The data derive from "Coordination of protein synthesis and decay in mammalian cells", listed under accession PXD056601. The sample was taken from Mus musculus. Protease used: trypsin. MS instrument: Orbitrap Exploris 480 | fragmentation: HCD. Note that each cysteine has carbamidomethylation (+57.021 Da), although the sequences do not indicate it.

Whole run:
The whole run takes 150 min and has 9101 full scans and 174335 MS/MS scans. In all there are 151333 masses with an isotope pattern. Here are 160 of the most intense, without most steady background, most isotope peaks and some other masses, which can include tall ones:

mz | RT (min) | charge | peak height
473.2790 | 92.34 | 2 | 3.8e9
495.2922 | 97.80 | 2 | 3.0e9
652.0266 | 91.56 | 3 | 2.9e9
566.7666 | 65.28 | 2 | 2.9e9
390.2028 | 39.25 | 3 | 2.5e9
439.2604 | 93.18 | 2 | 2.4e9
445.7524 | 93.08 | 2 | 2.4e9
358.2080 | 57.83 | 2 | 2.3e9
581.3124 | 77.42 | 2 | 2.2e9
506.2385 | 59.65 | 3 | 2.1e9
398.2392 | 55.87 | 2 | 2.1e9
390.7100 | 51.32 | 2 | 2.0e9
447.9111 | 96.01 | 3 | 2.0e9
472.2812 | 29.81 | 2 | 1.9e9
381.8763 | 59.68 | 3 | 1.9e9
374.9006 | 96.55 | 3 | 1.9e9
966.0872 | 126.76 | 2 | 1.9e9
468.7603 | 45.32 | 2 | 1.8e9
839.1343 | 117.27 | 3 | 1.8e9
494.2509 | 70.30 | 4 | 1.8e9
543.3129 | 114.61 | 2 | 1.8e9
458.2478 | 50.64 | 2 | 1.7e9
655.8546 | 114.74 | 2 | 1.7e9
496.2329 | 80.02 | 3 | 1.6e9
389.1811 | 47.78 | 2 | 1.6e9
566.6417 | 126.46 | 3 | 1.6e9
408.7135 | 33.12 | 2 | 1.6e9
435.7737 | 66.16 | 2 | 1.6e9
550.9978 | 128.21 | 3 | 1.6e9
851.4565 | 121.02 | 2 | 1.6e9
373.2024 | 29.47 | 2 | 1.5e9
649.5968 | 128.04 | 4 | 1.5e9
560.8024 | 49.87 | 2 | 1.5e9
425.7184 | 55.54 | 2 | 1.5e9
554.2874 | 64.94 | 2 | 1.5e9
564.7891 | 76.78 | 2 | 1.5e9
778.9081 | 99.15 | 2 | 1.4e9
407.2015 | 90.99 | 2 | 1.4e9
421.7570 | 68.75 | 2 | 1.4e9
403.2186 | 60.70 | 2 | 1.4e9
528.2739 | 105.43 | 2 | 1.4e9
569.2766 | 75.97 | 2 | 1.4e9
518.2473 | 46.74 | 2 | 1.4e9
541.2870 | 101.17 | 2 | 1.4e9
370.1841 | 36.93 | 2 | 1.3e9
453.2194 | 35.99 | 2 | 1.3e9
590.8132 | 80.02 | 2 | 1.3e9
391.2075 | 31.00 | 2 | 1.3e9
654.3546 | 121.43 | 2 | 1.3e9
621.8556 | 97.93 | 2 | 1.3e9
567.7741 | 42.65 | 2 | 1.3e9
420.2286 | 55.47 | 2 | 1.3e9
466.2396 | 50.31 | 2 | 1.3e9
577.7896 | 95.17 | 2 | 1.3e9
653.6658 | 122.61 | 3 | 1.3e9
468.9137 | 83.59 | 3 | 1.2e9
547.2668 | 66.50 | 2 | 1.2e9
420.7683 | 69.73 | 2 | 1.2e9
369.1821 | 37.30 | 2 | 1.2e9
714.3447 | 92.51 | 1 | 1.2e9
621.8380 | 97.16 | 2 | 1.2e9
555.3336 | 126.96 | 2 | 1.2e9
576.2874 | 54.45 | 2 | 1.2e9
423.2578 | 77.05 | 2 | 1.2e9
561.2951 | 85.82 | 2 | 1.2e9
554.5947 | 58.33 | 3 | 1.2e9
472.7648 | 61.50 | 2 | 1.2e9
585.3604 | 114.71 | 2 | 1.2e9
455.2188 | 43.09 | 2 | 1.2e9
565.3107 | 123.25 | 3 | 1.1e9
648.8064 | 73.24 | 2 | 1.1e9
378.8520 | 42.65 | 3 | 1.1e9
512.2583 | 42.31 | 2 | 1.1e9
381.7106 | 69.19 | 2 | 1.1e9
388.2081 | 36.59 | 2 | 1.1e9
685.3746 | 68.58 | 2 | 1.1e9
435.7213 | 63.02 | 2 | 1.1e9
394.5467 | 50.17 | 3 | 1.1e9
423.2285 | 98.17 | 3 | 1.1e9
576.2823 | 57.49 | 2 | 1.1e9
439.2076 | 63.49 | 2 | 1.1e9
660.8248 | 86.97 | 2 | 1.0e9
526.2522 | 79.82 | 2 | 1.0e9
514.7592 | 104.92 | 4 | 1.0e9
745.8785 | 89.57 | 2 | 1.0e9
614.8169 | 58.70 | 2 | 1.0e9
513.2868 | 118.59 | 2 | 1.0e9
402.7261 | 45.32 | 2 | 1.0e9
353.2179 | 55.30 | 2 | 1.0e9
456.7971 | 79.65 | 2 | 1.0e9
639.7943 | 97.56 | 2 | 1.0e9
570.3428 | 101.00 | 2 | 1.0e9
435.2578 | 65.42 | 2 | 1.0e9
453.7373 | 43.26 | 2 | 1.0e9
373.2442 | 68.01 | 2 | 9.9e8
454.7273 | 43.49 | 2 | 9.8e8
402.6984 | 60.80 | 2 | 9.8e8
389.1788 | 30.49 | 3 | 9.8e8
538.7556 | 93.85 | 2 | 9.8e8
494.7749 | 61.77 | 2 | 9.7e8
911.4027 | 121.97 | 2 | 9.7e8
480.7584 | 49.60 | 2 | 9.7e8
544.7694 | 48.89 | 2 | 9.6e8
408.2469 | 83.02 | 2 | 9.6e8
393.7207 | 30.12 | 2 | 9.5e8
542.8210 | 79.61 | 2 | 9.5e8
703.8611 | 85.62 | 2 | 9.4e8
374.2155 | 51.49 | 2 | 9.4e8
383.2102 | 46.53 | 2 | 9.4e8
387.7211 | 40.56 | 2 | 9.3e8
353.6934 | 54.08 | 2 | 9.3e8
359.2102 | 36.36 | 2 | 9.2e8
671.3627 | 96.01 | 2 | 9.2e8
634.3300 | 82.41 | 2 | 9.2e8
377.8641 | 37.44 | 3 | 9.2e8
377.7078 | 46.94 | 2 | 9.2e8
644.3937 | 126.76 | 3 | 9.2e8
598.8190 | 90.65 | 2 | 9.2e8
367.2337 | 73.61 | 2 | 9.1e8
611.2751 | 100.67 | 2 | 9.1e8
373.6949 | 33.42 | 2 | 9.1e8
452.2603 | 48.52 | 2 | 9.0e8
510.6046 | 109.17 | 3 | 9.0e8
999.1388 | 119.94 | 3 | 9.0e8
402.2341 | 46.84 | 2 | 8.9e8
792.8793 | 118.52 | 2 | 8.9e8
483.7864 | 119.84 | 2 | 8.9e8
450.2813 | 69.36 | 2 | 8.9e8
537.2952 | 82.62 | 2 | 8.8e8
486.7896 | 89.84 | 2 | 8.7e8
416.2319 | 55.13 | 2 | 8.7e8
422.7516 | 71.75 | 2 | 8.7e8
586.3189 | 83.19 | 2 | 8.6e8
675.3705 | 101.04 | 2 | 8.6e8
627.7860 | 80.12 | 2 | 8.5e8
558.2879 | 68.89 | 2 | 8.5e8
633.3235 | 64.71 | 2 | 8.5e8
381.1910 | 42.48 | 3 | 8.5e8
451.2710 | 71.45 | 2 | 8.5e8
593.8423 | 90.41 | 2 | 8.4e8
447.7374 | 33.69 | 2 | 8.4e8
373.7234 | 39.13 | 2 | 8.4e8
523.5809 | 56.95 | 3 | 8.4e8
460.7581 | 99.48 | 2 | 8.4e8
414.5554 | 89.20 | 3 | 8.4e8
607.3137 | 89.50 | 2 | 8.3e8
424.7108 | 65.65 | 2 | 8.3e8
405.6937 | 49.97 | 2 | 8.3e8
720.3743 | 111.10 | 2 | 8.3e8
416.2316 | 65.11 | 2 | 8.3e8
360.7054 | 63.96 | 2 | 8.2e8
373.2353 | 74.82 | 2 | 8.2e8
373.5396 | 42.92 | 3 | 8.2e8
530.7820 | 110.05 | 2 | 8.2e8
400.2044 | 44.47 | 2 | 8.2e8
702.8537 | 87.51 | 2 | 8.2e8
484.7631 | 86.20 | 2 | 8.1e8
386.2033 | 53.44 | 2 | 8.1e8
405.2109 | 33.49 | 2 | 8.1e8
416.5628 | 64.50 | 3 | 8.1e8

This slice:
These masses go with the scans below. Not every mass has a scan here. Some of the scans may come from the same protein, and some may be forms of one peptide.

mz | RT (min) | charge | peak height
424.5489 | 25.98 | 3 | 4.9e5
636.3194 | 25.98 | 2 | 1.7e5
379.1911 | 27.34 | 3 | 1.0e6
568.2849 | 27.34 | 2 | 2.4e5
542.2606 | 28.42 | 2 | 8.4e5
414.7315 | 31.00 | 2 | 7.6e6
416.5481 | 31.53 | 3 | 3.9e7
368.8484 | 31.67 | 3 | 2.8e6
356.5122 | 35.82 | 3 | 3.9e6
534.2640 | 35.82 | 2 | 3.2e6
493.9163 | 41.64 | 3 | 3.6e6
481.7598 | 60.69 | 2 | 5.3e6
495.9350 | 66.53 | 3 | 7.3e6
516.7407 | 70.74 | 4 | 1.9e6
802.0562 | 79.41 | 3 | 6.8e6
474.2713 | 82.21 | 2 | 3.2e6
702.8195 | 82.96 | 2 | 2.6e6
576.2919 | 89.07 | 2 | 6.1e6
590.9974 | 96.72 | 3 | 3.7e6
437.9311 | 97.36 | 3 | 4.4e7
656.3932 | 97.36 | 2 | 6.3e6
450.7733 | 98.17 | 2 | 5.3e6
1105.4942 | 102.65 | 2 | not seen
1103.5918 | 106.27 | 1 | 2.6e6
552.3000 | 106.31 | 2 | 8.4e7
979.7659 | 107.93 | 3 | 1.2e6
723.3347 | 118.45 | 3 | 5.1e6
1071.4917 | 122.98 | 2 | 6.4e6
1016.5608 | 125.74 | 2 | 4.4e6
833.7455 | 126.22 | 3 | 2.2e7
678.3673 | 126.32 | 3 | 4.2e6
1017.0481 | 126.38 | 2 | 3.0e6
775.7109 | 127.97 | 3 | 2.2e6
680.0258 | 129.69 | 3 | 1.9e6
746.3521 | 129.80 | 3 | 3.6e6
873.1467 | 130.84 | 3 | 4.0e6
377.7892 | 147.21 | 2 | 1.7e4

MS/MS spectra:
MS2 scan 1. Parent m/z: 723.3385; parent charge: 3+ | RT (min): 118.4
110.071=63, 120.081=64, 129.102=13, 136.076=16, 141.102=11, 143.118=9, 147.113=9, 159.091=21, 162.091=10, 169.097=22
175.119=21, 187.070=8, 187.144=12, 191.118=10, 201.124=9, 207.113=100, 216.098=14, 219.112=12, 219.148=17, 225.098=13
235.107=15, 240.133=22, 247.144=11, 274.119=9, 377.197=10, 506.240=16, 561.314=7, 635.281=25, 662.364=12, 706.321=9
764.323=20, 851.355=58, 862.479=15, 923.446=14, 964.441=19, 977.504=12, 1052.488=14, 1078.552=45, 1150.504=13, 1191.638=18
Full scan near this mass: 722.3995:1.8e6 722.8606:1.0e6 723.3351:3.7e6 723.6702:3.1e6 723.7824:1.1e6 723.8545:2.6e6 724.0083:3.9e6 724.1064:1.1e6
What each peak is: 175.12 = y1 +R, 377.20 = y3 +MA, 506.24 = y4 +E, 635.28 = y5 +E, 764.32 = y6 +E, 851.36 = y7 +S, 964.44 = y8 +L, 1150.50 = y10 +GE, 247.14 = b2 +VF, 219.15 = a2, 120.08 = immonium F, 159.09 = immonium W
Call: VFSWLQQEGELSEEEMAR (0.99)

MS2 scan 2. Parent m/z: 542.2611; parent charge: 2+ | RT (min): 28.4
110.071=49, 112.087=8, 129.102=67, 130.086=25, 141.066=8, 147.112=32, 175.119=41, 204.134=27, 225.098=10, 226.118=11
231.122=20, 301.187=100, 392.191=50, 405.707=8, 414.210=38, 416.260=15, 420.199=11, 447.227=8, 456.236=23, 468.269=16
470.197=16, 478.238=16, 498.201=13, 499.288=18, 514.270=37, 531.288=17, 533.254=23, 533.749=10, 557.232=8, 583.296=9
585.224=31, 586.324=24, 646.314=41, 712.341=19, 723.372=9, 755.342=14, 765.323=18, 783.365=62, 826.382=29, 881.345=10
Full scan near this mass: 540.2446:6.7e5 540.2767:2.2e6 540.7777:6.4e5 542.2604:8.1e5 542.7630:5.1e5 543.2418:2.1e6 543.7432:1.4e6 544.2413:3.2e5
What each peak is: 147.11 = y1 +K, 204.13 = y2 +G, 301.19 = y3 +P, 499.29 = y5 +PT, 586.32 = y6 +S, 723.37 = y7 +H, 405.71 = y8²⁺ +S, 456.24 = y9²⁺ +T, 498.20 = b5, 585.22 = b6 +S, 129.10 = y1-H2O, 130.09 = y1-NH3, 447.23 = y9-H2O²⁺, 765.32 = b8-H2O, 470.20 = a5, 557.23 = a6, 533.25 = parent-H2O²⁺, 533.75 = parent-NH3²⁺, 225.10 = int. SH, 110.07 = immonium H
Call: GDTSHSPTPGK (0.90)

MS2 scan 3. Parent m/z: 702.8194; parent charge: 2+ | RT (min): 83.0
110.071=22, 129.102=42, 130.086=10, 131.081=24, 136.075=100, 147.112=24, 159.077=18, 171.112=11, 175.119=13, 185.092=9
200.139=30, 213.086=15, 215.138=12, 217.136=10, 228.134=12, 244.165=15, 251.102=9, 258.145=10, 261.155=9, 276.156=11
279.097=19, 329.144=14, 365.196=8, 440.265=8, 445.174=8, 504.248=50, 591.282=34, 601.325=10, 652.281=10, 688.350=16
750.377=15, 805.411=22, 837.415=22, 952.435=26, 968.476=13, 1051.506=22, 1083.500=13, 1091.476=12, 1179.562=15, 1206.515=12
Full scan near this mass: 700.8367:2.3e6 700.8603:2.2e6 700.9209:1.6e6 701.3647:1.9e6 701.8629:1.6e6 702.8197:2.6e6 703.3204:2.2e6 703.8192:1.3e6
What each peak is: 147.11 = y1 +K, 276.16 = y2 +E, 504.25 = y4 +PM, 591.28 = y5 +S, 805.41 = y7 +TI, 968.48 = y8 +Y, 1083.50 = y9 +D, 159.08 = b2 +SA, 129.10 = y1-H2O, 130.09 = y1-NH3, 258.15 = y2-H2O, 131.08 = a2, 185.09 = int. SP, 215.14 = int. TI, 251.10 = int. YD-CO, 279.10 = int. YD, 445.17 = int. SPME, 136.08 = immonium Y
Call: SAYDYTISPMEK (0.99)

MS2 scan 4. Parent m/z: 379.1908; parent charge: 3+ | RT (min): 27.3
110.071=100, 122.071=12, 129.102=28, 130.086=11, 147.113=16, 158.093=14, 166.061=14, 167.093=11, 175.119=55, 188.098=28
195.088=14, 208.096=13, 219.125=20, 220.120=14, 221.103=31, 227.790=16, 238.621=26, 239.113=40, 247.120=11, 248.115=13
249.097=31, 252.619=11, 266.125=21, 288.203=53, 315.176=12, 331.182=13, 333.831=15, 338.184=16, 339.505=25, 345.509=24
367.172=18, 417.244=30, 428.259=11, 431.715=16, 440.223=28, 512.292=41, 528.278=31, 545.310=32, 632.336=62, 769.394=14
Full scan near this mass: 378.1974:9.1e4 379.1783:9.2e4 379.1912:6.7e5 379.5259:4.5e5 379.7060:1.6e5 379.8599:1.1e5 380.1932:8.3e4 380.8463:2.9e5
What each peak is: 175.12 = y1 +R, 288.20 = y2 +L, 417.24 = y3 +E, 632.34 = y5 +SQ, 769.39 = y6 +H, 345.51 = y8³⁺ +HQ, 239.11 = b2 +TH, 367.17 = b3 +Q, 252.62 = b4²⁺ +H, 158.09 = y1-NH3, 528.28 = y4-NH3, 440.22 = y7-H2O²⁺, 221.10 = b2-H2O, 266.13 = int. HQ, 110.07 = immonium H
Call: THQHSQELR (0.99)

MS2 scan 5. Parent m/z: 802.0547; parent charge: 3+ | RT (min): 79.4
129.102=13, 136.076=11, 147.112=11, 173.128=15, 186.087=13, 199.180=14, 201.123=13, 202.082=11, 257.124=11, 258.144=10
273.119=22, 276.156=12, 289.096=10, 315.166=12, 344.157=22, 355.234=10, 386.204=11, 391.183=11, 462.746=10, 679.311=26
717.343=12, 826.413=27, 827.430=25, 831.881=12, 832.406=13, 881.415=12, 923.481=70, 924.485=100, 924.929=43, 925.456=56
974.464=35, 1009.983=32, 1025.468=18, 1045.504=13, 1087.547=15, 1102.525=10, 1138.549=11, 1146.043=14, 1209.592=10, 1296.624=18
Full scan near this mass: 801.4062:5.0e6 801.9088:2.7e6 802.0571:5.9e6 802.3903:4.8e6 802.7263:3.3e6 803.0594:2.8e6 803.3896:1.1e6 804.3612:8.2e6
What each peak is: 147.11 = y1 +K, 276.16 = y2 +E, 391.18 = y3 +D, 679.31 = y5 +CK, 1025.47 = y8 +AQF, 1138.55 = y9 +L, 1209.59 = y10 +A, 1296.62 = y11 +S, 717.34 = y12²⁺ +H, 831.88 = y14²⁺ +ND, 881.42 = y15²⁺ +V, 924.93 = y16²⁺ +S, 974.46 = y17²⁺ +V, 1009.98 = y18²⁺ +A, 1045.50 = y19²⁺ +A, 1102.53 = y20²⁺ +N, 1146.04 = y21²⁺ +S, 201.12 = b2 +IS, 315.17 = b3 +N, 386.20 = b4 +A, 129.10 = y1-H2O, 258.14 = y2-H2O, 173.13 = a2, 186.09 = int. NA, 202.08 = int. SN, 257.12 = int. NAA, 273.12 = int. SNA, 344.16 = int. SNAA
Call: ISNAAVSVNDHSALAQFCKDEK (0.99)

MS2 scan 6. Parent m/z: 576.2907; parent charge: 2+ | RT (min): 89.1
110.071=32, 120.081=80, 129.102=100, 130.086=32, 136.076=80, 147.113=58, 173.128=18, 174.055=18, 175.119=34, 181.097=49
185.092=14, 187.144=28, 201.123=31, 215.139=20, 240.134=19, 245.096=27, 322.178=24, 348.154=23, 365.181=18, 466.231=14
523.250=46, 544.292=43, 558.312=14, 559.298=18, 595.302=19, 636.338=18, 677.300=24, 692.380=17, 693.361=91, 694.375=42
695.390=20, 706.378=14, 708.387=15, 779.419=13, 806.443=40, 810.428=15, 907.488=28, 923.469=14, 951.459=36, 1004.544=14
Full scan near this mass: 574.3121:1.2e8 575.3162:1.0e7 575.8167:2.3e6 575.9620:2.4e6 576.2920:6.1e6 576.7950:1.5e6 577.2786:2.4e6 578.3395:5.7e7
What each peak is: 147.11 = y1 +K, 365.18 = y2 +W[Dioxidation], 466.23 = y3 +T, 523.25 = y4 +G, 636.34 = y5 +L, 693.36 = y6 +G, 806.44 = y7 +L, 907.49 = y8 +T, 1004.54 = y9 +P, 245.10 = b2 +M[Oxidation]P, 129.10 = y1-H2O, 130.09 = y1-NH3, 348.15 = y2-NH3, 181.10 = b2-CH4SO, 544.29 = parent-CH4SO²⁺
Call: M[Oxidation]PTLGLGTW[Dioxidation]K (0.90)

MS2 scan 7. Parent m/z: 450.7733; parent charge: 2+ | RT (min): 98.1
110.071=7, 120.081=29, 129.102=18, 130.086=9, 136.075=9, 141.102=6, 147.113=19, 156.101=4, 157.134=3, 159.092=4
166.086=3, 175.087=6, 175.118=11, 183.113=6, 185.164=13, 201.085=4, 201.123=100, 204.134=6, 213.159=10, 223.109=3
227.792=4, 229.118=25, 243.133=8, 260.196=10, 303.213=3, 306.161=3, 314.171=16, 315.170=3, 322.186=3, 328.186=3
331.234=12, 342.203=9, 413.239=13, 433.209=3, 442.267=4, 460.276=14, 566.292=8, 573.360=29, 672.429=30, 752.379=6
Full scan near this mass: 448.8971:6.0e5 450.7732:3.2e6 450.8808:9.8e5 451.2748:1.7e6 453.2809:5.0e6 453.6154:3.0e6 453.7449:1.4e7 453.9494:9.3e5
What each peak is: 147.11 = y1 +K, 260.20 = y2 +L, 331.23 = y3 +A, 460.28 = y4 +E, 573.36 = y5 +I, 672.43 = y6 +V, 229.12 = b2 +DL, 328.19 = b3 +V, 129.10 = y1-H2O, 130.09 = y1-NH3, 442.27 = y4-H2O, 201.12 = a2, 185.16 = int. LV-CO, 201.09 = int. EA, 213.16 = int. LV, 243.13 = int. IE, 314.17 = int. IEA, 342.20 = int. VIE, 413.24 = int. VIEA
Call: DLVIEALK (0.99)

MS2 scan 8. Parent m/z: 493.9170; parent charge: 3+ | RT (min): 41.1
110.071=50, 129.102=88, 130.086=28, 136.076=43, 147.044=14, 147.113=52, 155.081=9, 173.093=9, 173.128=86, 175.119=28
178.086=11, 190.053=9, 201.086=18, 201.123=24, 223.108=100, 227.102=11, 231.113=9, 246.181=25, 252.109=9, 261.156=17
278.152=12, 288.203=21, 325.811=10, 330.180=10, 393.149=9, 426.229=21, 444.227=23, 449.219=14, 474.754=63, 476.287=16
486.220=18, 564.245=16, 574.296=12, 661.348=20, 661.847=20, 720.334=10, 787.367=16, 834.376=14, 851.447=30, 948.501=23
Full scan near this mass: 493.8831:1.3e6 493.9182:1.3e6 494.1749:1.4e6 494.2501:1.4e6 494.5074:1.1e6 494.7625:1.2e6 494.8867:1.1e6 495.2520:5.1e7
What each peak is: 175.12 = y1 +R, 278.15 = y4²⁺ +DHK, 851.45 = y7 +PAQ, 426.23 = y7²⁺, 948.50 = y8 +P, 474.75 = y8²⁺, 201.12 = b2 +TV, 173.13 = a2, 110.07 = immonium H
Call: TVAEMPPAQDHKR (0.90)

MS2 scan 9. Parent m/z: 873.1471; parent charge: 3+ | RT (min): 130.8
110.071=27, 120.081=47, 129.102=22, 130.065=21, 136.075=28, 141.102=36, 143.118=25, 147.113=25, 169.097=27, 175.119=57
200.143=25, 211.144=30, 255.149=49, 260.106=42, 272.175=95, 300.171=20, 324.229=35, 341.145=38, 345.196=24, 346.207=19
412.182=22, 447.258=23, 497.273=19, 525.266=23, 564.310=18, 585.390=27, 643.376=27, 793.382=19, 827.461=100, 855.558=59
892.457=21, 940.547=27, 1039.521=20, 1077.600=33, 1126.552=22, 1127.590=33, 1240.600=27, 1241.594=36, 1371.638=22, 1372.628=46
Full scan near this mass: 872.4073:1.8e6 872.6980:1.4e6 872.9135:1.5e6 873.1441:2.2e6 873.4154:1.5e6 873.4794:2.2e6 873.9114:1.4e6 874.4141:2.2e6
What each peak is: 147.11 = y1 +K, 346.21 = y3 +AQ, 447.26 = y4 +T, 643.38 = y6 +PV, 827.46 = y8 +PS, 940.55 = y9 +L, 1077.60 = y10 +H, 300.17 = b2 +WL, 129.10 = y1-H2O, 1127.59 = b21-NH3²⁺, 272.18 = a2, 341.15 = int. PAGD, 412.18 = int. PAGDA, 497.27 = int. PVTAQ, 525.27 = int. PAGDAL, 110.07 = immonium H
Call: WLPAGDALLQM[Oxidation]ITIHLPSPVTAQK at M+1 (0.90)

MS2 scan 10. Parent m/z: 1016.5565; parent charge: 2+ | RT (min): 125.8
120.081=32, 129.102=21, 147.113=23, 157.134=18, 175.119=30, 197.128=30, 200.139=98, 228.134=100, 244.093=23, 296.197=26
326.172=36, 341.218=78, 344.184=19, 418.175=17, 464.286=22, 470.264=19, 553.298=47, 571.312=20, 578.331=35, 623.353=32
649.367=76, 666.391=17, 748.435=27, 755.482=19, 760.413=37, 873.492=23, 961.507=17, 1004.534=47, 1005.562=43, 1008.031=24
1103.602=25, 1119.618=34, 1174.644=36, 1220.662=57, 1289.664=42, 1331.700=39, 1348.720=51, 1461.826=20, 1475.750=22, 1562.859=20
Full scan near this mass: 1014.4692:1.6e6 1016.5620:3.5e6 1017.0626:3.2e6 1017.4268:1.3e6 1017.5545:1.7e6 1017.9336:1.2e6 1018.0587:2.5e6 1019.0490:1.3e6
What each peak is: 147.11 = y1 +K, 464.29 = y4 +GFL, 578.33 = y5 +N, 649.37 = y6 +A, 748.44 = y7 +V, 1119.62 = y11, 1220.66 = y12 +T, 1348.72 = y13 +Q, 1562.86 = y15 +TI, 228.13 = b2 +NL, 341.22 = b3 +I, 470.26 = b4 +E, 571.31 = b5 +T, 129.10 = y1-H2O, 1331.70 = y13-NH3, 553.30 = b5-H2O, 200.14 = a2, 326.17 = int. IET-H2O, 344.18 = int. IET, 120.08 = immonium F
Call: NLIETIQTNGSLVANGFLK (0.99)

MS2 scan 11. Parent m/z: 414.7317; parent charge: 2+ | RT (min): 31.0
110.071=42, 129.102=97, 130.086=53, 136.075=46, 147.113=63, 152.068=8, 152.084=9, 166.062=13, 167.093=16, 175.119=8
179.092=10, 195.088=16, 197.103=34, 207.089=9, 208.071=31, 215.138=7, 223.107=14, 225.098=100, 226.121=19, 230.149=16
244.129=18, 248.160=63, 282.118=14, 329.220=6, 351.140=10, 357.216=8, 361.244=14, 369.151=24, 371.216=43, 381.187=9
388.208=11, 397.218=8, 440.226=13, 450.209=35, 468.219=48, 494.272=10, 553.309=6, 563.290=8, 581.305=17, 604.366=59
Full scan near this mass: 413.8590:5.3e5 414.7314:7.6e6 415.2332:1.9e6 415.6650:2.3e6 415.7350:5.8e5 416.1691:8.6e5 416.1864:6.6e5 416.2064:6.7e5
What each peak is: 147.11 = y1 +K, 248.16 = y2 +T, 361.24 = y3 +I, 604.37 = y6 +GSV, 371.22 = y7²⁺ +H, 225.10 = b2 +SH, 282.12 = b3 +G, 369.15 = b4 +S, 468.22 = b5 +V, 581.31 = b6 +I, 129.10 = y1-H2O, 130.09 = y1-NH3, 230.15 = y2-H2O, 207.09 = b2-H2O, 351.14 = b4-H2O, 450.21 = b5-H2O, 563.29 = b6-H2O, 197.10 = a2, 440.23 = a5, 553.31 = a6, 167.09 = int. HG-CO, 195.09 = int. HG, 215.14 = int. IT, 244.13 = int. GSV, 381.19 = int. HGSV, 110.07 = immonium H
Call: SHGSVITK (0.99)

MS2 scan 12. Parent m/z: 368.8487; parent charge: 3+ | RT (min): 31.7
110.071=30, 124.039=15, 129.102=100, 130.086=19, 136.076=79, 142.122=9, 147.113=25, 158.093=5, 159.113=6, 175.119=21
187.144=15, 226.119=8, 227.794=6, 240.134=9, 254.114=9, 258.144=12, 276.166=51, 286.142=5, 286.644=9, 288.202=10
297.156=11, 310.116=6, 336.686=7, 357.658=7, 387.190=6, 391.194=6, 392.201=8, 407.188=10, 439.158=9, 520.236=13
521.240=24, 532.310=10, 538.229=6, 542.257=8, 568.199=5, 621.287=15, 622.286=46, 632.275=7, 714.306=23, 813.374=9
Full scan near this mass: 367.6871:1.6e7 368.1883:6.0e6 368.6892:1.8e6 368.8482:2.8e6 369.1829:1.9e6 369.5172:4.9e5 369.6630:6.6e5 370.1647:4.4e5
What each peak is: 147.11 = y1 +K, 542.26 = y4 +HEE, 714.31 = y6 +GD, 357.66 = y6²⁺, 813.37 = y7 +V, 407.19 = y7²⁺, 129.10 = y1-H2O, 130.09 = y1-NH3, 258.14 = y2-H2O, 387.19 = y3-H2O, 310.12 = int. GDH, 439.16 = int. GDHE, 110.07 = immonium H, 136.08 = immonium Y
Call: YKVGDHEEK (0.99)

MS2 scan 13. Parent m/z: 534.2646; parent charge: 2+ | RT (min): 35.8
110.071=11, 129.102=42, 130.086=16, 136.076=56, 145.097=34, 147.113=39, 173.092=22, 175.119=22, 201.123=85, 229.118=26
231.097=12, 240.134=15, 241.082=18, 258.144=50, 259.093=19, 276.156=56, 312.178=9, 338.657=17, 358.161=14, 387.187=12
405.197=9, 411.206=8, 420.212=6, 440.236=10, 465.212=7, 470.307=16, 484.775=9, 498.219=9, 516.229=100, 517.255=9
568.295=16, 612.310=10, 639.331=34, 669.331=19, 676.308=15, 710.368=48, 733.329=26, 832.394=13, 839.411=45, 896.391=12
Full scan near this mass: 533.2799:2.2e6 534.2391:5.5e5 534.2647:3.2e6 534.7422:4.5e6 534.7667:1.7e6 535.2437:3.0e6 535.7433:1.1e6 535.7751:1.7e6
What each peak is: 175.12 = y1 +R, 312.18 = y2 +H, 440.24 = y3 +Q, 568.30 = y4 +Q, 639.33 = y5 +A, 710.37 = y6 +A, 839.41 = y7 +E, 420.21 = y7²⁺, 229.12 = b2 +DL, 358.16 = b3 +E, 411.21 = y7-H2O²⁺, 201.12 = a2, 110.07 = immonium H
Call: DLEAAQQHR (0.99)
Probably mixed in: TAYGPNGM[Oxidation]NK, charge 2, m/z 534.74; its peaks: 147.11 = y1, 173.09 = b2, 465.21 = y4, 676.31 = y6, 733.33 = y7, 896.39 = y8

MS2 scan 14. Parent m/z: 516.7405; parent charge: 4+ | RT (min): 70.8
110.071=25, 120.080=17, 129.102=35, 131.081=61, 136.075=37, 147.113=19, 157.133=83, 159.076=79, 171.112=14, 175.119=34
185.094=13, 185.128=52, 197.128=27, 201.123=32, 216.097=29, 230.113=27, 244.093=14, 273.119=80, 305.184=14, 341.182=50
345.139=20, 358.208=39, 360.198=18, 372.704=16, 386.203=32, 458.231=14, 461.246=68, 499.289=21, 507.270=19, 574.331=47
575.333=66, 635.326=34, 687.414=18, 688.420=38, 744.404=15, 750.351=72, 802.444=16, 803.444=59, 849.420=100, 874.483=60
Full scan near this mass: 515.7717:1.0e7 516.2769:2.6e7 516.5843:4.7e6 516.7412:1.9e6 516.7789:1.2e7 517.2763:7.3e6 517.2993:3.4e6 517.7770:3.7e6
What each peak is: -
Call: none found
Part of the spectrum fits: SAADLISQAR, charge 2, m/z 516.28; its peaks: 159.08 = b2, 175.12 = y1, 230.11 = b3, 345.14 = b4, 461.25 = y4, 574.33 = y5, 687.41 = y6, 802.44 = y7

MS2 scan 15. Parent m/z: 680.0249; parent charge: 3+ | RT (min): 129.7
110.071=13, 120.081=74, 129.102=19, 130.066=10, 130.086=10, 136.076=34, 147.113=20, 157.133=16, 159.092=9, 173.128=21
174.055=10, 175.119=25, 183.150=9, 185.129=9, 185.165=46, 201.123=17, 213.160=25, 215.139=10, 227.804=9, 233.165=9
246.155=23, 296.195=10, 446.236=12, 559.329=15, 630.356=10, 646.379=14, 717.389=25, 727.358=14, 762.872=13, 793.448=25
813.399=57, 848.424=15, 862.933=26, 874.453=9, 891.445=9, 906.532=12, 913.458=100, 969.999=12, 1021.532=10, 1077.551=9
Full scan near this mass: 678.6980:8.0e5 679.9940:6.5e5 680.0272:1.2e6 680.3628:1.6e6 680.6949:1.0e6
What each peak is: 175.12 = y1 +R, 246.16 = y2 +A, 446.24 = y4 +AE, 630.36 = y6 +AL, 717.39 = y7 +S, 848.42 = y8 +M, 727.36 = y13²⁺, 762.87 = y14²⁺ +A, 813.40 = y15²⁺ +T, 862.93 = y16²⁺ +V, 913.46 = y17²⁺ +T, 970.00 = y18²⁺ +L, 213.16 = b2 +VL, 1077.55 = b10, 296.20 = b3-H2O, 185.17 = a2, 157.13 = int. AL-CO, 173.13 = int. TV-CO, 185.13 = int. AL, 201.12 = int. TV, 215.14 = int. LT
Call: VLTVTAVQENLMSALAEAR with a sodium ion in place of a proton (+21.982 Da) (unlocalised) (0.90)

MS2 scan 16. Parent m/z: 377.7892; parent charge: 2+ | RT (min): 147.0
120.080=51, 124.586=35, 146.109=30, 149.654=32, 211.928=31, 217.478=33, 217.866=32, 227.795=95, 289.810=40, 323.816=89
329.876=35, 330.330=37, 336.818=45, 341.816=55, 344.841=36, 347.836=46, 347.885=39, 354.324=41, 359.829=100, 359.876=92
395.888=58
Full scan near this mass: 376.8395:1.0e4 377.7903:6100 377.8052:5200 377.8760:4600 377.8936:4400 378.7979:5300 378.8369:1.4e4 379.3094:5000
What each peak is: -
Call: no confident match

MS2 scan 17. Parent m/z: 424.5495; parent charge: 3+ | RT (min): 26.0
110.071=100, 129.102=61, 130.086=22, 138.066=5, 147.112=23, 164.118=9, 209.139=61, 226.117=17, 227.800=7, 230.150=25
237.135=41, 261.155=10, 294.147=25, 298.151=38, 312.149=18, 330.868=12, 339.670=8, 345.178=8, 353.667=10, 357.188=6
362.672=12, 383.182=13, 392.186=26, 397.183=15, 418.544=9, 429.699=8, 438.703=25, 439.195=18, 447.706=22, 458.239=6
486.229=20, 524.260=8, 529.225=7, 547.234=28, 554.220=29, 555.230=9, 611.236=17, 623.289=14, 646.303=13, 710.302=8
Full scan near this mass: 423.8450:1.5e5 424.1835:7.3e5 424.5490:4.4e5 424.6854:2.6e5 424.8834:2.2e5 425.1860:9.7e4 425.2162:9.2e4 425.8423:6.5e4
What each peak is: 147.11 = y1 +K, 261.16 = y2 +N, 357.19 = b3 +ARE, 486.23 = b4 +E, 623.29 = b5 +H, 312.15 = b5²⁺, 362.67 = b6²⁺ +T, 129.10 = y1-H2O, 130.09 = y1-NH3, 353.67 = b6-H2O²⁺, 397.18 = b7-H2O²⁺, 447.71 = b8-H2O²⁺, 458.24 = a4, 418.54 = parent-H2O³⁺, 110.07 = immonium H
Call: AREEHTSTVNK (0.99)
Probably mixed in: HVSDDM[Oxidation]K, charge 2, m/z 424.18; its peaks: 237.14 = b2, 294.15 = y2, 439.20 = b4, 554.22 = b5, 611.24 = y5, 710.30 = y6

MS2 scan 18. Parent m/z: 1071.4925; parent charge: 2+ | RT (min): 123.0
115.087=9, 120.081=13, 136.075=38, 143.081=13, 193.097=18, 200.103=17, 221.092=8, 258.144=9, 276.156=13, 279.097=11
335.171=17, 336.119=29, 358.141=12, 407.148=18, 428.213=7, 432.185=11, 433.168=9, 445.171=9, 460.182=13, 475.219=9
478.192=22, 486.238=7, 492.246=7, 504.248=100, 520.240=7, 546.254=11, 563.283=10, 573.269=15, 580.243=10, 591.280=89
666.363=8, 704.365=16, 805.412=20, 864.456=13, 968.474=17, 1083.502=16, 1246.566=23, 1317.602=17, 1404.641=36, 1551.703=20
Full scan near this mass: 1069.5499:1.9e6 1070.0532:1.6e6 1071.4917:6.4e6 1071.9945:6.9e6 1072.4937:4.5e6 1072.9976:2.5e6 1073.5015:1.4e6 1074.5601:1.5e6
Compared with scan 3, this peptide measures about 737.35 Da heavier. Shared peaks include scan 3's y2, y4, y7, y8 and y9.
What each peak is: 276.16 = y2 +EK, 504.25 = y4 +PM, 704.37 = y6 +IS, 805.41 = y7 +T, 968.47 = y8 +Y, 1083.50 = y9 +D, 1246.57 = y10 +Y, 1317.60 = y11 +A, 1404.64 = y12 +S, 143.08 = b2 +AA, 200.10 = b3 +G, 478.19 = b5 +YD, 591.28 = b6 +L, 1551.70 = b14, 258.14 = y2-H2O, 486.24 = y4-H2O, 460.18 = b5-H2O, 573.27 = b6-H2O, 115.09 = a2, 563.28 = a6, 193.10 = int. GY-CO, 221.09 = int. GY, 279.10 = int. YD, 336.12 = int. GYD, 358.14 = int. PME, 445.17 = int. SPME, 120.08 = immonium F, 136.08 = immonium Y
Call: AAGYDLFSAYDYTISPMEK (0.99)

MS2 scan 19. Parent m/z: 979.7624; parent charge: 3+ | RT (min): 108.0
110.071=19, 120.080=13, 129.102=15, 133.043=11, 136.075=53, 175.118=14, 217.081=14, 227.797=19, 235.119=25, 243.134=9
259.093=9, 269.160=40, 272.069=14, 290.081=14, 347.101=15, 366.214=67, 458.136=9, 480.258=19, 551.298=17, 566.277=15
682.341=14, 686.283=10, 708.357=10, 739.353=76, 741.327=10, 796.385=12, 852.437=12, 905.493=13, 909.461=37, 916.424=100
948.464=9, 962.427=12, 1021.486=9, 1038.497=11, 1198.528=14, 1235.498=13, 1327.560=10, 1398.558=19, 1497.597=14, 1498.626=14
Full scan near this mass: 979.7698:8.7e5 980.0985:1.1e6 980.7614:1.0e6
What each peak is: 269.16 = y2 +HL, 366.21 = y3 +P, 480.26 = y4 +N, 551.30 = y5 +A, 682.34 = y6 +M, 739.35 = y7 +G, 852.44 = y8 +I, 909.46 = y9 +G, 1038.50 = y10 +E, 1198.53 = y11 +C, 1327.56 = y12 +E, 217.08 = b2 +SE, 1235.50 = b11, 1398.56 = b12 +Y, 1497.60 = b13 +V, 1021.49 = y10-NH3, 235.12 = int. PH, 243.13 = int. IE, 259.09 = int. EE, 272.07 = int. EC-H2O, 290.08 = int. EC, 347.10 = int. CEG, 110.07 = immonium H, 133.04 = immonium C(cam), 136.08 = immonium Y
Call: SEEEEDATKDTYVIECEGIGMANPHL (0.99)

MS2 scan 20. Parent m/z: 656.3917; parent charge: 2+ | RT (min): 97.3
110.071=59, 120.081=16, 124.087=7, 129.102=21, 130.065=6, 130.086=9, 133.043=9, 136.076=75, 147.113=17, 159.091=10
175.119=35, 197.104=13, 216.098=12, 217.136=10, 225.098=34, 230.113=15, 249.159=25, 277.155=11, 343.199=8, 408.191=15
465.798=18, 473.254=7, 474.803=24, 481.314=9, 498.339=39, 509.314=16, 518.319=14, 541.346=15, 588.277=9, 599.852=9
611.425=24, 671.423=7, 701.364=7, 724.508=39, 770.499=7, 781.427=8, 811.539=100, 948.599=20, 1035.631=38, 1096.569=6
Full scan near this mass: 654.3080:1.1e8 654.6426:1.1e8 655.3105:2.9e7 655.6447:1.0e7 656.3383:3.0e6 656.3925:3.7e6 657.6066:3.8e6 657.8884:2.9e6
What each peak is: 175.12 = y1 +R, 498.34 = y4 +PII, 611.43 = y5 +L, 724.51 = y6 +L, 811.54 = y7 +S, 948.60 = y8 +H, 474.80 = y8²⁺, 1035.63 = y9 +S, 518.32 = y9²⁺, 599.85 = y10²⁺ +Y, 277.16 = b2 +IY, 588.28 = b5 +SHS, 701.36 = b6 +L, 481.31 = y4-NH3, 465.80 = y8-H2O²⁺, 509.31 = y9-H2O²⁺, 249.16 = a2, 197.10 = int. SH-CO, 225.10 = int. SH, 110.07 = immonium H, 136.08 = immonium Y
Call: IYSHSLLPIIR (0.99)

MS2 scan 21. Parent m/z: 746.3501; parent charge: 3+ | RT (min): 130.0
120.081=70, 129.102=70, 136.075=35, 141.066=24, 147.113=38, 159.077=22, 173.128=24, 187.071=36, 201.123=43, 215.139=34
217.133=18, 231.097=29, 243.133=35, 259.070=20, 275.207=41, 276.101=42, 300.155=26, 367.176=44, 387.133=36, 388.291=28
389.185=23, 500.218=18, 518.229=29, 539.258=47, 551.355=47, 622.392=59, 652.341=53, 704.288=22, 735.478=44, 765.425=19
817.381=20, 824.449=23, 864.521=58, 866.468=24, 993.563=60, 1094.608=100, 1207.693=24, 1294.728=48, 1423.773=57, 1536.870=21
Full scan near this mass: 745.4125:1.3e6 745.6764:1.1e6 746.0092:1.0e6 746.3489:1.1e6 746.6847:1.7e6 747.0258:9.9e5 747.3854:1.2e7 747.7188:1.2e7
What each peak is: 539.26 = y4, 652.34 = y5 +L, 765.43 = y6 +L, 866.47 = y7 +T, 120.08 = immonium F, 136.08 = immonium Y
Call: VFDFELSSEDMATLLSYNR (0.60)

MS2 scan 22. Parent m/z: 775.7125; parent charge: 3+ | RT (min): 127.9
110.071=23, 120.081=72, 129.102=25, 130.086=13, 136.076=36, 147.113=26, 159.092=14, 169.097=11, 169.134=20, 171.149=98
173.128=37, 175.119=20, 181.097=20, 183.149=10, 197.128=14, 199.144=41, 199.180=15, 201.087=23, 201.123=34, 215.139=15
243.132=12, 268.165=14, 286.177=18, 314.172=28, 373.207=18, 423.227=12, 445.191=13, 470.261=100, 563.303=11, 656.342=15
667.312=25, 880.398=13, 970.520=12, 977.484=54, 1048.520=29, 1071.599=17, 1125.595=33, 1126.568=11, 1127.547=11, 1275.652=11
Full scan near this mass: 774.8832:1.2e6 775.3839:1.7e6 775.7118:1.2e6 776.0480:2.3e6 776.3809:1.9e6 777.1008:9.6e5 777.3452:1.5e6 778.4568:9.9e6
What each peak is: 147.11 = y1 +K, 373.21 = y3 +PE, 470.26 = y4 +P, 656.34 = y5 +W, 977.48 = y8 +PSH, 1048.52 = y9 +A, 1275.65 = y11 +NL, 199.14 = b2 +VV, 286.18 = b3 +S, 129.10 = y1-H2O, 130.09 = y1-NH3, 268.17 = b3-H2O, 171.15 = a2, 169.10 = int. AP, 173.13 = int. SL-CO, 201.12 = int. SL, 215.14 = int. LE-CO, 243.13 = int. LE, 445.19 = int. SLED, 110.07 = immonium H, 120.08 = immonium F, 159.09 = immonium W
Call: VVSLEDFMENLAPSHWPPEK (0.90)

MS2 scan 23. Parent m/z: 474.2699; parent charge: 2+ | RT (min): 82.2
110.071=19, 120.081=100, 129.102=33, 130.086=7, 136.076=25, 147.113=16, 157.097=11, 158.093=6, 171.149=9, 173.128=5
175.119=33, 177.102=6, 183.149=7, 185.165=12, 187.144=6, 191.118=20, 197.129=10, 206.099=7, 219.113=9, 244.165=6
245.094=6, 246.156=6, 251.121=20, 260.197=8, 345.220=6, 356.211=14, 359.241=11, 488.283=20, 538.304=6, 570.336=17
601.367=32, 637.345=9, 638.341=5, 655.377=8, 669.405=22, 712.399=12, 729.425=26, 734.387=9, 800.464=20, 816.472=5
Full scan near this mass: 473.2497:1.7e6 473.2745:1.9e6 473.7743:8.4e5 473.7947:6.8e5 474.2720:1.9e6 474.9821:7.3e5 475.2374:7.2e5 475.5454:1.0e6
What each peak is: 175.12 = y1 +R, 246.16 = y2 +A, 359.24 = y3 +L, 488.28 = y4 +E, 601.37 = y5 +L, 729.43 = y6 +Q, 800.46 = y7 +A, 219.11 = b2 +FA, 158.09 = y1-NH3, 712.40 = y6-NH3, 356.21 = y6-H2O²⁺, 191.12 = a2, 120.08 = immonium F
Call: FAQLELAR (0.95)

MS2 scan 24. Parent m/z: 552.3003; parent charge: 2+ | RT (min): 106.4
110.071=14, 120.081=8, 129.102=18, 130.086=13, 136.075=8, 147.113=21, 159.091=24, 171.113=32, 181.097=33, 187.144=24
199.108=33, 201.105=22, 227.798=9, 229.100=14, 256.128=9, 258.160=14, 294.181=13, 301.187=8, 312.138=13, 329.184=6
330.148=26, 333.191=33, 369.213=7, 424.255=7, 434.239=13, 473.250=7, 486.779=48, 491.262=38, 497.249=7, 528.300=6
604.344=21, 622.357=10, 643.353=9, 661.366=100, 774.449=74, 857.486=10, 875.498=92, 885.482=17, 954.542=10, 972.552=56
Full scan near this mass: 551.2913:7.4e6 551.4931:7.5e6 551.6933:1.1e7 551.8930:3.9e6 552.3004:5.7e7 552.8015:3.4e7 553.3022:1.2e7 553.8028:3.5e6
What each peak is: 147.11 = y1 +K, 333.19 = y2 +W, 434.24 = y3 +T, 491.26 = y4 +G, 604.34 = y5 +L, 661.37 = y6 +G, 774.45 = y7 +L, 875.50 = y8 +T, 972.55 = y9 +P, 486.78 = y9²⁺, 229.10 = b2 +MP, 330.15 = b3 +T, 129.10 = y1-H2O, 130.09 = y1-NH3, 473.25 = y4-H2O, 643.35 = y6-H2O, 857.49 = y8-H2O, 954.54 = y9-H2O, 312.14 = b3-H2O, 201.11 = a2, 171.11 = int. LG, 181.10 = int. PT-H2O, 199.11 = int. PT, 329.18 = int. GLGT, 369.21 = int. PTLG, 159.09 = immonium W
Call: MPTLGLGTWK (0.99)

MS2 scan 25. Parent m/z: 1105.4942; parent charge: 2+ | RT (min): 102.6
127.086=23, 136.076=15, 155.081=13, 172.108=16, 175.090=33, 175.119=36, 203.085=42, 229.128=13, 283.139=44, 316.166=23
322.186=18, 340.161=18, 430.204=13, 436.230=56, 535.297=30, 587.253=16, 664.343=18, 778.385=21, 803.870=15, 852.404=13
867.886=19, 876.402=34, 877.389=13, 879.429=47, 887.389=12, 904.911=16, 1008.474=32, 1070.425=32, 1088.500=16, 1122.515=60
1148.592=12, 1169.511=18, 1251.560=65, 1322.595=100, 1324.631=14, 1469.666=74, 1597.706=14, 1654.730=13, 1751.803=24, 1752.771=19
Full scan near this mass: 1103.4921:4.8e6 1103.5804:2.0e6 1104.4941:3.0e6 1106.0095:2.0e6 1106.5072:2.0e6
What each peak is: -
Call: unassigned

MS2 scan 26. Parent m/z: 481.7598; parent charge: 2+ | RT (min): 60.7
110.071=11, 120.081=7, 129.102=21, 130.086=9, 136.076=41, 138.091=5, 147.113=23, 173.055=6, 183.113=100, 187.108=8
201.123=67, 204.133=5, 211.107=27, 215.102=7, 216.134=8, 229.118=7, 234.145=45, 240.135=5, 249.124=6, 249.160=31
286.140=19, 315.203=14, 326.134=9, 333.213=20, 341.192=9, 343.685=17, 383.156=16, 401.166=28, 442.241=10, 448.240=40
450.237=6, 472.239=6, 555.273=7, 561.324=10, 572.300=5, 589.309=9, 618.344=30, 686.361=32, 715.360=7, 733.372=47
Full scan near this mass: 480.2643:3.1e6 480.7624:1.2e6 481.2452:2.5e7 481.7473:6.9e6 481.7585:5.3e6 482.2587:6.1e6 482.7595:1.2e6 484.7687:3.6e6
What each peak is: 147.11 = y1 +K, 204.13 = y2 +G, 341.19 = y3 +H, 442.24 = y4 +T, 589.31 = y5 +F, 686.36 = y6 +P, 343.69 = y6²⁺, 129.10 = y1-H2O, 130.09 = y1-NH3, 187.11 = y2-NH3, 249.16 = a2, 110.07 = immonium H, 120.08 = immonium F, 136.08 = immonium Y
Call: YIPFTHGK (0.98)
Probably mixed in: EVDGLDVSK, charge 2, m/z 481.25; its peaks: 229.12 = b2, 234.15 = y2, 333.21 = y3, 401.17 = b4, 448.24 = y4, 561.32 = y5, 618.34 = y6, 733.37 = y7

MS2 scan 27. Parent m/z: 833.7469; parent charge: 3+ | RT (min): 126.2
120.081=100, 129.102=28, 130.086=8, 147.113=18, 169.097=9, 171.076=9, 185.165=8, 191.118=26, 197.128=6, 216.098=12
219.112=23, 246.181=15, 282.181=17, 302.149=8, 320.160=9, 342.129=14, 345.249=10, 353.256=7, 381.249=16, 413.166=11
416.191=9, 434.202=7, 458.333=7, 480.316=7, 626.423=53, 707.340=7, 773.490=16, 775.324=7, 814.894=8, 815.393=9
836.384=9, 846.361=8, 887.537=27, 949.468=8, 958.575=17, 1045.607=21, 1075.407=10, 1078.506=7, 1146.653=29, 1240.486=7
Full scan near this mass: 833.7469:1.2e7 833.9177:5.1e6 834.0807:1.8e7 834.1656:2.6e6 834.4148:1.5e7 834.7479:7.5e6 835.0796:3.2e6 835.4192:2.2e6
What each peak is: 147.11 = y1 +K, 246.18 = y2 +V, 345.25 = y3 +V, 458.33 = y4 +L, 626.42 = y6 +PA, 773.49 = y7 +F, 887.54 = y8 +N, 958.58 = y9 +A, 1045.61 = y10 +S, 1146.65 = y11 +T, 219.11 = b2 +AF, 320.16 = b3 +T, 434.20 = b4 +N, 775.32 = b7 +PED, 846.36 = b8 +A, 1240.49 = b11 +CSF, 129.10 = y1-H2O, 130.09 = y1-NH3, 302.15 = b3-H2O, 416.19 = b4-H2O, 1075.41 = b10-H2O, 191.12 = a2, 169.10 = int. PA, 216.10 = int. TN, 282.18 = int. PAL, 342.13 = int. PED, 381.25 = int. PALV, 413.17 = int. PEDA, 480.32 = int. PALVV, 120.08 = immonium F
Call: AFTNPEDACSFITSANFPALVVK (0.99)

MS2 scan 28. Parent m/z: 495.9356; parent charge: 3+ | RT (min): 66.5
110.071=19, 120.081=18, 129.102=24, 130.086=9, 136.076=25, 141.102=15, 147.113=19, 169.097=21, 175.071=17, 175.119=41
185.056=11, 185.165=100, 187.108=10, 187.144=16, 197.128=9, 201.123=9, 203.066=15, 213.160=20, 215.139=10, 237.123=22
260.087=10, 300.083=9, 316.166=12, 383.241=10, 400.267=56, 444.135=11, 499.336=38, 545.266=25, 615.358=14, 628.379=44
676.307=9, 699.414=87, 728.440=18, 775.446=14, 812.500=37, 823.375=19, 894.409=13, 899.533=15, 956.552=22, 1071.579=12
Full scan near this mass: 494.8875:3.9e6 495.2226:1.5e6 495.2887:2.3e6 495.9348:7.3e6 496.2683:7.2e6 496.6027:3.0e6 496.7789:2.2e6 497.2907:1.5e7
What each peak is: 147.11 = y1 +K, 899.53 = y8, 956.55 = y9 +G, 1071.58 = y10 +D, 129.10 = y1-H2O, 130.09 = y1-NH3, 201.12 = a2
Call: EVVSDGEKPIPTSK (0.55); else DSGVGASLTRPNRR (0.05)

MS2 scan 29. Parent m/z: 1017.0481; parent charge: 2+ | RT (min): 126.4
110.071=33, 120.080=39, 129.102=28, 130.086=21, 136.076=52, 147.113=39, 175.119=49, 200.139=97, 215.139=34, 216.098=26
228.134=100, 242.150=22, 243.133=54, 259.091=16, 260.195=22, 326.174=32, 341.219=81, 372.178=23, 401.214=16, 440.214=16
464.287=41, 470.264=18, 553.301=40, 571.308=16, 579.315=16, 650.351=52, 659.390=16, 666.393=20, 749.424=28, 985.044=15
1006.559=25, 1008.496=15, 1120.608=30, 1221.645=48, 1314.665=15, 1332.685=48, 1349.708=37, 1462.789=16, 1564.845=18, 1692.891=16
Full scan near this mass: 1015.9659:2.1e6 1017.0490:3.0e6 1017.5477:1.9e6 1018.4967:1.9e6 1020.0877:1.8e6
Relative to scan 10, the neutral mass is about 0.98 Da heavier. The peaks in common include scan 10's b2, b3, b4, b5, y1 and y4. Moved by the same mass: that scan's y5 to 579.32, y6 to 650.35, y7 to 749.42, y11 to 1120.61, y12 to 1221.65.
What each peak is: 147.11 = y1 +K, 260.20 = y2 +L, 464.29 = y4 +GF, 579.32 = y5 +N[Deamidated], 650.35 = y6 +A, 749.42 = y7 +V, 1006.56 = y10 +GSL, 1120.61 = y11 +N, 1221.65 = y12 +T, 1349.71 = y13 +Q, 1462.79 = y14 +I, 1692.89 = y16 +ET, 228.13 = b2 +NL, 341.22 = b3 +I, 470.26 = b4 +E, 571.31 = b5 +T, 129.10 = y1-H2O, 130.09 = y1-NH3, 1332.69 = y13-NH3, 553.30 = b5-H2O, 200.14 = a2, 215.14 = int. TI, 216.10 = int. TN, 242.15 = int. IQ, 243.13 = int. IE, 120.08 = immonium F
Call: NLIETIQTNGSLVAN[Deamidated]GFLK (0.99)

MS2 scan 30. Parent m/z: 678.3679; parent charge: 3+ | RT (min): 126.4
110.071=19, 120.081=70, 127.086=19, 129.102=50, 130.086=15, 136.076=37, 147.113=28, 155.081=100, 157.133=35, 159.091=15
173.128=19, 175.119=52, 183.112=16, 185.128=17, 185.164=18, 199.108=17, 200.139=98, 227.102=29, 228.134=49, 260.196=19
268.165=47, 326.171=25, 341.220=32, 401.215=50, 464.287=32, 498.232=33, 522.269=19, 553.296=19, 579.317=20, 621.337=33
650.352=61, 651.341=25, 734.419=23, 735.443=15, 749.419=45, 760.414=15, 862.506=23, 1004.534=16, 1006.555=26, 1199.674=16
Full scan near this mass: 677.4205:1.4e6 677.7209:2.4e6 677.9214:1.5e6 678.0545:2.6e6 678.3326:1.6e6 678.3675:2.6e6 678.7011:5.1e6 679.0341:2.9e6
The same neutral mass as scan 29, in a different charge state and at about the same time. Shared peaks include scan 29's b3, y1, y2, y4, y5, y6, y7 and y10.
What each peak is: 147.11 = y1 +K, 260.20 = y2 +L, 464.29 = y4 +GF, 579.32 = y5 +N[Deamidated], 650.35 = y6 +A, 749.42 = y7 +V, 862.51 = y8 +L, 1006.56 = y10 +GS, 228.13 = b2 +NL, 341.22 = b3 +I, 129.10 = y1-H2O, 130.09 = y1-NH3, 553.30 = b5-H2O, 200.14 = a2, 120.08 = immonium F
Call: NLIETIQTNGSLVAN[Deamidated]GFLK (0.99)

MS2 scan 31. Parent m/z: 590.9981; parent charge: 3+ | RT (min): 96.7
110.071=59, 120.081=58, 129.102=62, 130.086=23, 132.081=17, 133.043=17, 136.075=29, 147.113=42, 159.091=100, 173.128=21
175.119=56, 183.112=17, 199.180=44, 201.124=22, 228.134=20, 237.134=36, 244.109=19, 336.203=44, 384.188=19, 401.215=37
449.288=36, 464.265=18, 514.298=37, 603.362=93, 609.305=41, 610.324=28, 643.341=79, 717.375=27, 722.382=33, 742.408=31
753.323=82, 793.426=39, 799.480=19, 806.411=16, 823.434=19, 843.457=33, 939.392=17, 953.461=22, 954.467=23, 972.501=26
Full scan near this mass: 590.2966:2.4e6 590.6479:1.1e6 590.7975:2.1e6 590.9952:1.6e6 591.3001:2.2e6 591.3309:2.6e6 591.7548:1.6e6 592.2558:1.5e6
What each peak is: 175.12 = y1 +R, 401.22 = y3 +PE, 514.30 = y4 +L, 643.34 = y5 +E, 742.41 = y6 +V, 843.46 = y7 +T, 972.50 = y8 +E, 237.13 = b2 +VH, 336.20 = b3 +V, 449.29 = b4 +L, 603.36 = b6 +PG, 799.48 = b8 +PV, 384.19 = y3-NH3, 173.13 = int. TV-CO, 183.11 = int. TV-H2O, 201.12 = int. TV, 110.07 = immonium H
Call: VHVLPGPVETVELPER (0.99)

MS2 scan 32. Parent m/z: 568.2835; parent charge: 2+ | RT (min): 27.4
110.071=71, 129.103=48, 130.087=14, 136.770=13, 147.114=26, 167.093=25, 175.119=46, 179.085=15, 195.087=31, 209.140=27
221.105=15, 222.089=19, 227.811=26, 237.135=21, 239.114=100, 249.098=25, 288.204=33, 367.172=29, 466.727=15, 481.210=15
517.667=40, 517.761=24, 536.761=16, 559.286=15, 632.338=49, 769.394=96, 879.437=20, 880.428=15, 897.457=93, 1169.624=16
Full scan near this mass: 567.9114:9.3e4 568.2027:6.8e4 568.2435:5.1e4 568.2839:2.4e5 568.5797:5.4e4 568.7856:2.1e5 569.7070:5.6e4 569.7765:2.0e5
The same neutral mass as scan 4, in a different charge state and at about the same time. The peaks in common include scan 4's b2, b3, y1, y2, y5 and y6.
What each peak is: 175.12 = y1 +R, 288.20 = y2 +L, 632.34 = y5 +SQE, 769.39 = y6 +H, 897.46 = y7 +Q, 517.76 = y8²⁺ +H, 239.11 = b2 +TH, 367.17 = b3 +Q, 879.44 = y7-H2O, 880.43 = y7-NH3, 221.11 = b2-H2O, 559.29 = parent-H2O²⁺, 110.07 = immonium H
Call: THQHSQELR (0.99)

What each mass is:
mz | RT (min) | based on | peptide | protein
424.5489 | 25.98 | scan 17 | AREEHTSTVNK | Fbxo4
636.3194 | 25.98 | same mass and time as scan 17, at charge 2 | AREEHTSTVNK | Fbxo4
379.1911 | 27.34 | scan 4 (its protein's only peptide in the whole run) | THQHSQELR | Spag5 (rests on one peptide)
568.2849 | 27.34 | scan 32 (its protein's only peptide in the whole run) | THQHSQELR | Spag5 (rests on one peptide)
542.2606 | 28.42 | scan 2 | GDTSHSPTPGK | Cttnbp2nl
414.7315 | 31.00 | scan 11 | SHGSVITK | Cttnbp2nl
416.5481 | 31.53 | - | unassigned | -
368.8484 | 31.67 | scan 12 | YKVGDHEEK | Prmt6
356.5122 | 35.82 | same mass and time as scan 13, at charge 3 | DLEAAQQHR | Cttnbp2nl
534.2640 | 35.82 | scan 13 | DLEAAQQHR | Cttnbp2nl
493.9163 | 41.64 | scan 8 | TVAEMPPAQDHKR | Gart
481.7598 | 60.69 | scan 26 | YIPFTHGK | Rer1
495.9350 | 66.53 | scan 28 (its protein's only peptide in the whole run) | EVVSDGEKPIPTSK (uncertain) | Pcnx2, if the peptide is right (rests on one peptide)
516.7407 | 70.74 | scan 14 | unassigned | -
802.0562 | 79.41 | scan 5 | ISNAAVSVNDHSALAQFCKDEK | Gart
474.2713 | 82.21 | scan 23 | FAQLELAR | Prmt6
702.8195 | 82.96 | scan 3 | SAYDYTISPMEK | Dut
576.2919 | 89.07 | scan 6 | M[Oxidation]PTLGLGTW[Dioxidation]K | Akr1b1
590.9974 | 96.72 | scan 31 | VHVLPGPVETVELPER | Prmt6
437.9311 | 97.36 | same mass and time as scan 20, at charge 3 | IYSHSLLPIIR | Gart
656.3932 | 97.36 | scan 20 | IYSHSLLPIIR | Gart
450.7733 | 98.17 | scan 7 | DLVIEALK | Cttnbp2nl
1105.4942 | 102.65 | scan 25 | unassigned | -
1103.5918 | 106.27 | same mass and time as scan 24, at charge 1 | MPTLGLGTWK | Akr1b1
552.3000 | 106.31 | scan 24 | MPTLGLGTWK | Akr1b1
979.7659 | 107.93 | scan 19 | SEEEEDATKDTYVIECEGIGMANPHL | RtcA
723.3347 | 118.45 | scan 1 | VFSWLQQEGELSEEEMAR | Gart
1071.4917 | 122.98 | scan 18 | AAGYDLFSAYDYTISPMEK | Dut
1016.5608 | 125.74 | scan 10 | NLIETIQTNGSLVANGFLK | Gart
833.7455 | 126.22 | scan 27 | AFTNPEDACSFITSANFPALVVK | Gart
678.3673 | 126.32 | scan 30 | NLIETIQTNGSLVAN[Deamidated]GFLK | Gart
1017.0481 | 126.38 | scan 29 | NLIETIQTNGSLVAN[Deamidated]GFLK | Gart
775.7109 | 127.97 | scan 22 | VVSLEDFMENLAPSHWPPEK | Pofut1
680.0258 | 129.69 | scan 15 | VLTVTAVQENLMSALAEAR with a sodium ion in place of a proton (+21.982 Da) (unlocalised) | Gart
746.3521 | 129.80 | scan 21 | VFDFELSSEDMATLLSYNR (uncertain) | a variant or close relative of Akr1b1, if the peptide is right
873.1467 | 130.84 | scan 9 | WLPAGDALLQM[Oxidation]ITIHLPSPVTAQK at M+1 | Eef2
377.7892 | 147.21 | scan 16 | unassigned | -

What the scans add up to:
- Scans 1, 5, 8, 10, 15, 20, 27, 29 and 30: 7 peptides of Trifunctional purine biosynthetic protein adenosine-3 (Gart, Q64737). These scans cover residues 45-66, 126-148, 208-220, 386-404, 661-671, 712-729 and 780-798 of its 1010 residues.
- Scans 2, 7, 11 and 13: 4 peptides of CTTNBP2 N-terminal-like protein (Cttnbp2nl, Q99LJ0). These scans cover residues 26-33, 276-284, 322-329 and 543-553 of its 638 residues.
- Scans 3 and 18: 2 peptides of Deoxyuridine 5'-triphosphate nucleotidohydrolase (Dut, Q9CQ43). These scans cover residues 43-61 of its 162 residues.
- Scans 12, 23 and 31: 3 peptides of Protein arginine N-methyltransferase 6 (Prmt6, Q6NZB1). These scans cover residues 136-151, 256-263 and 362-370 of its 378 residues.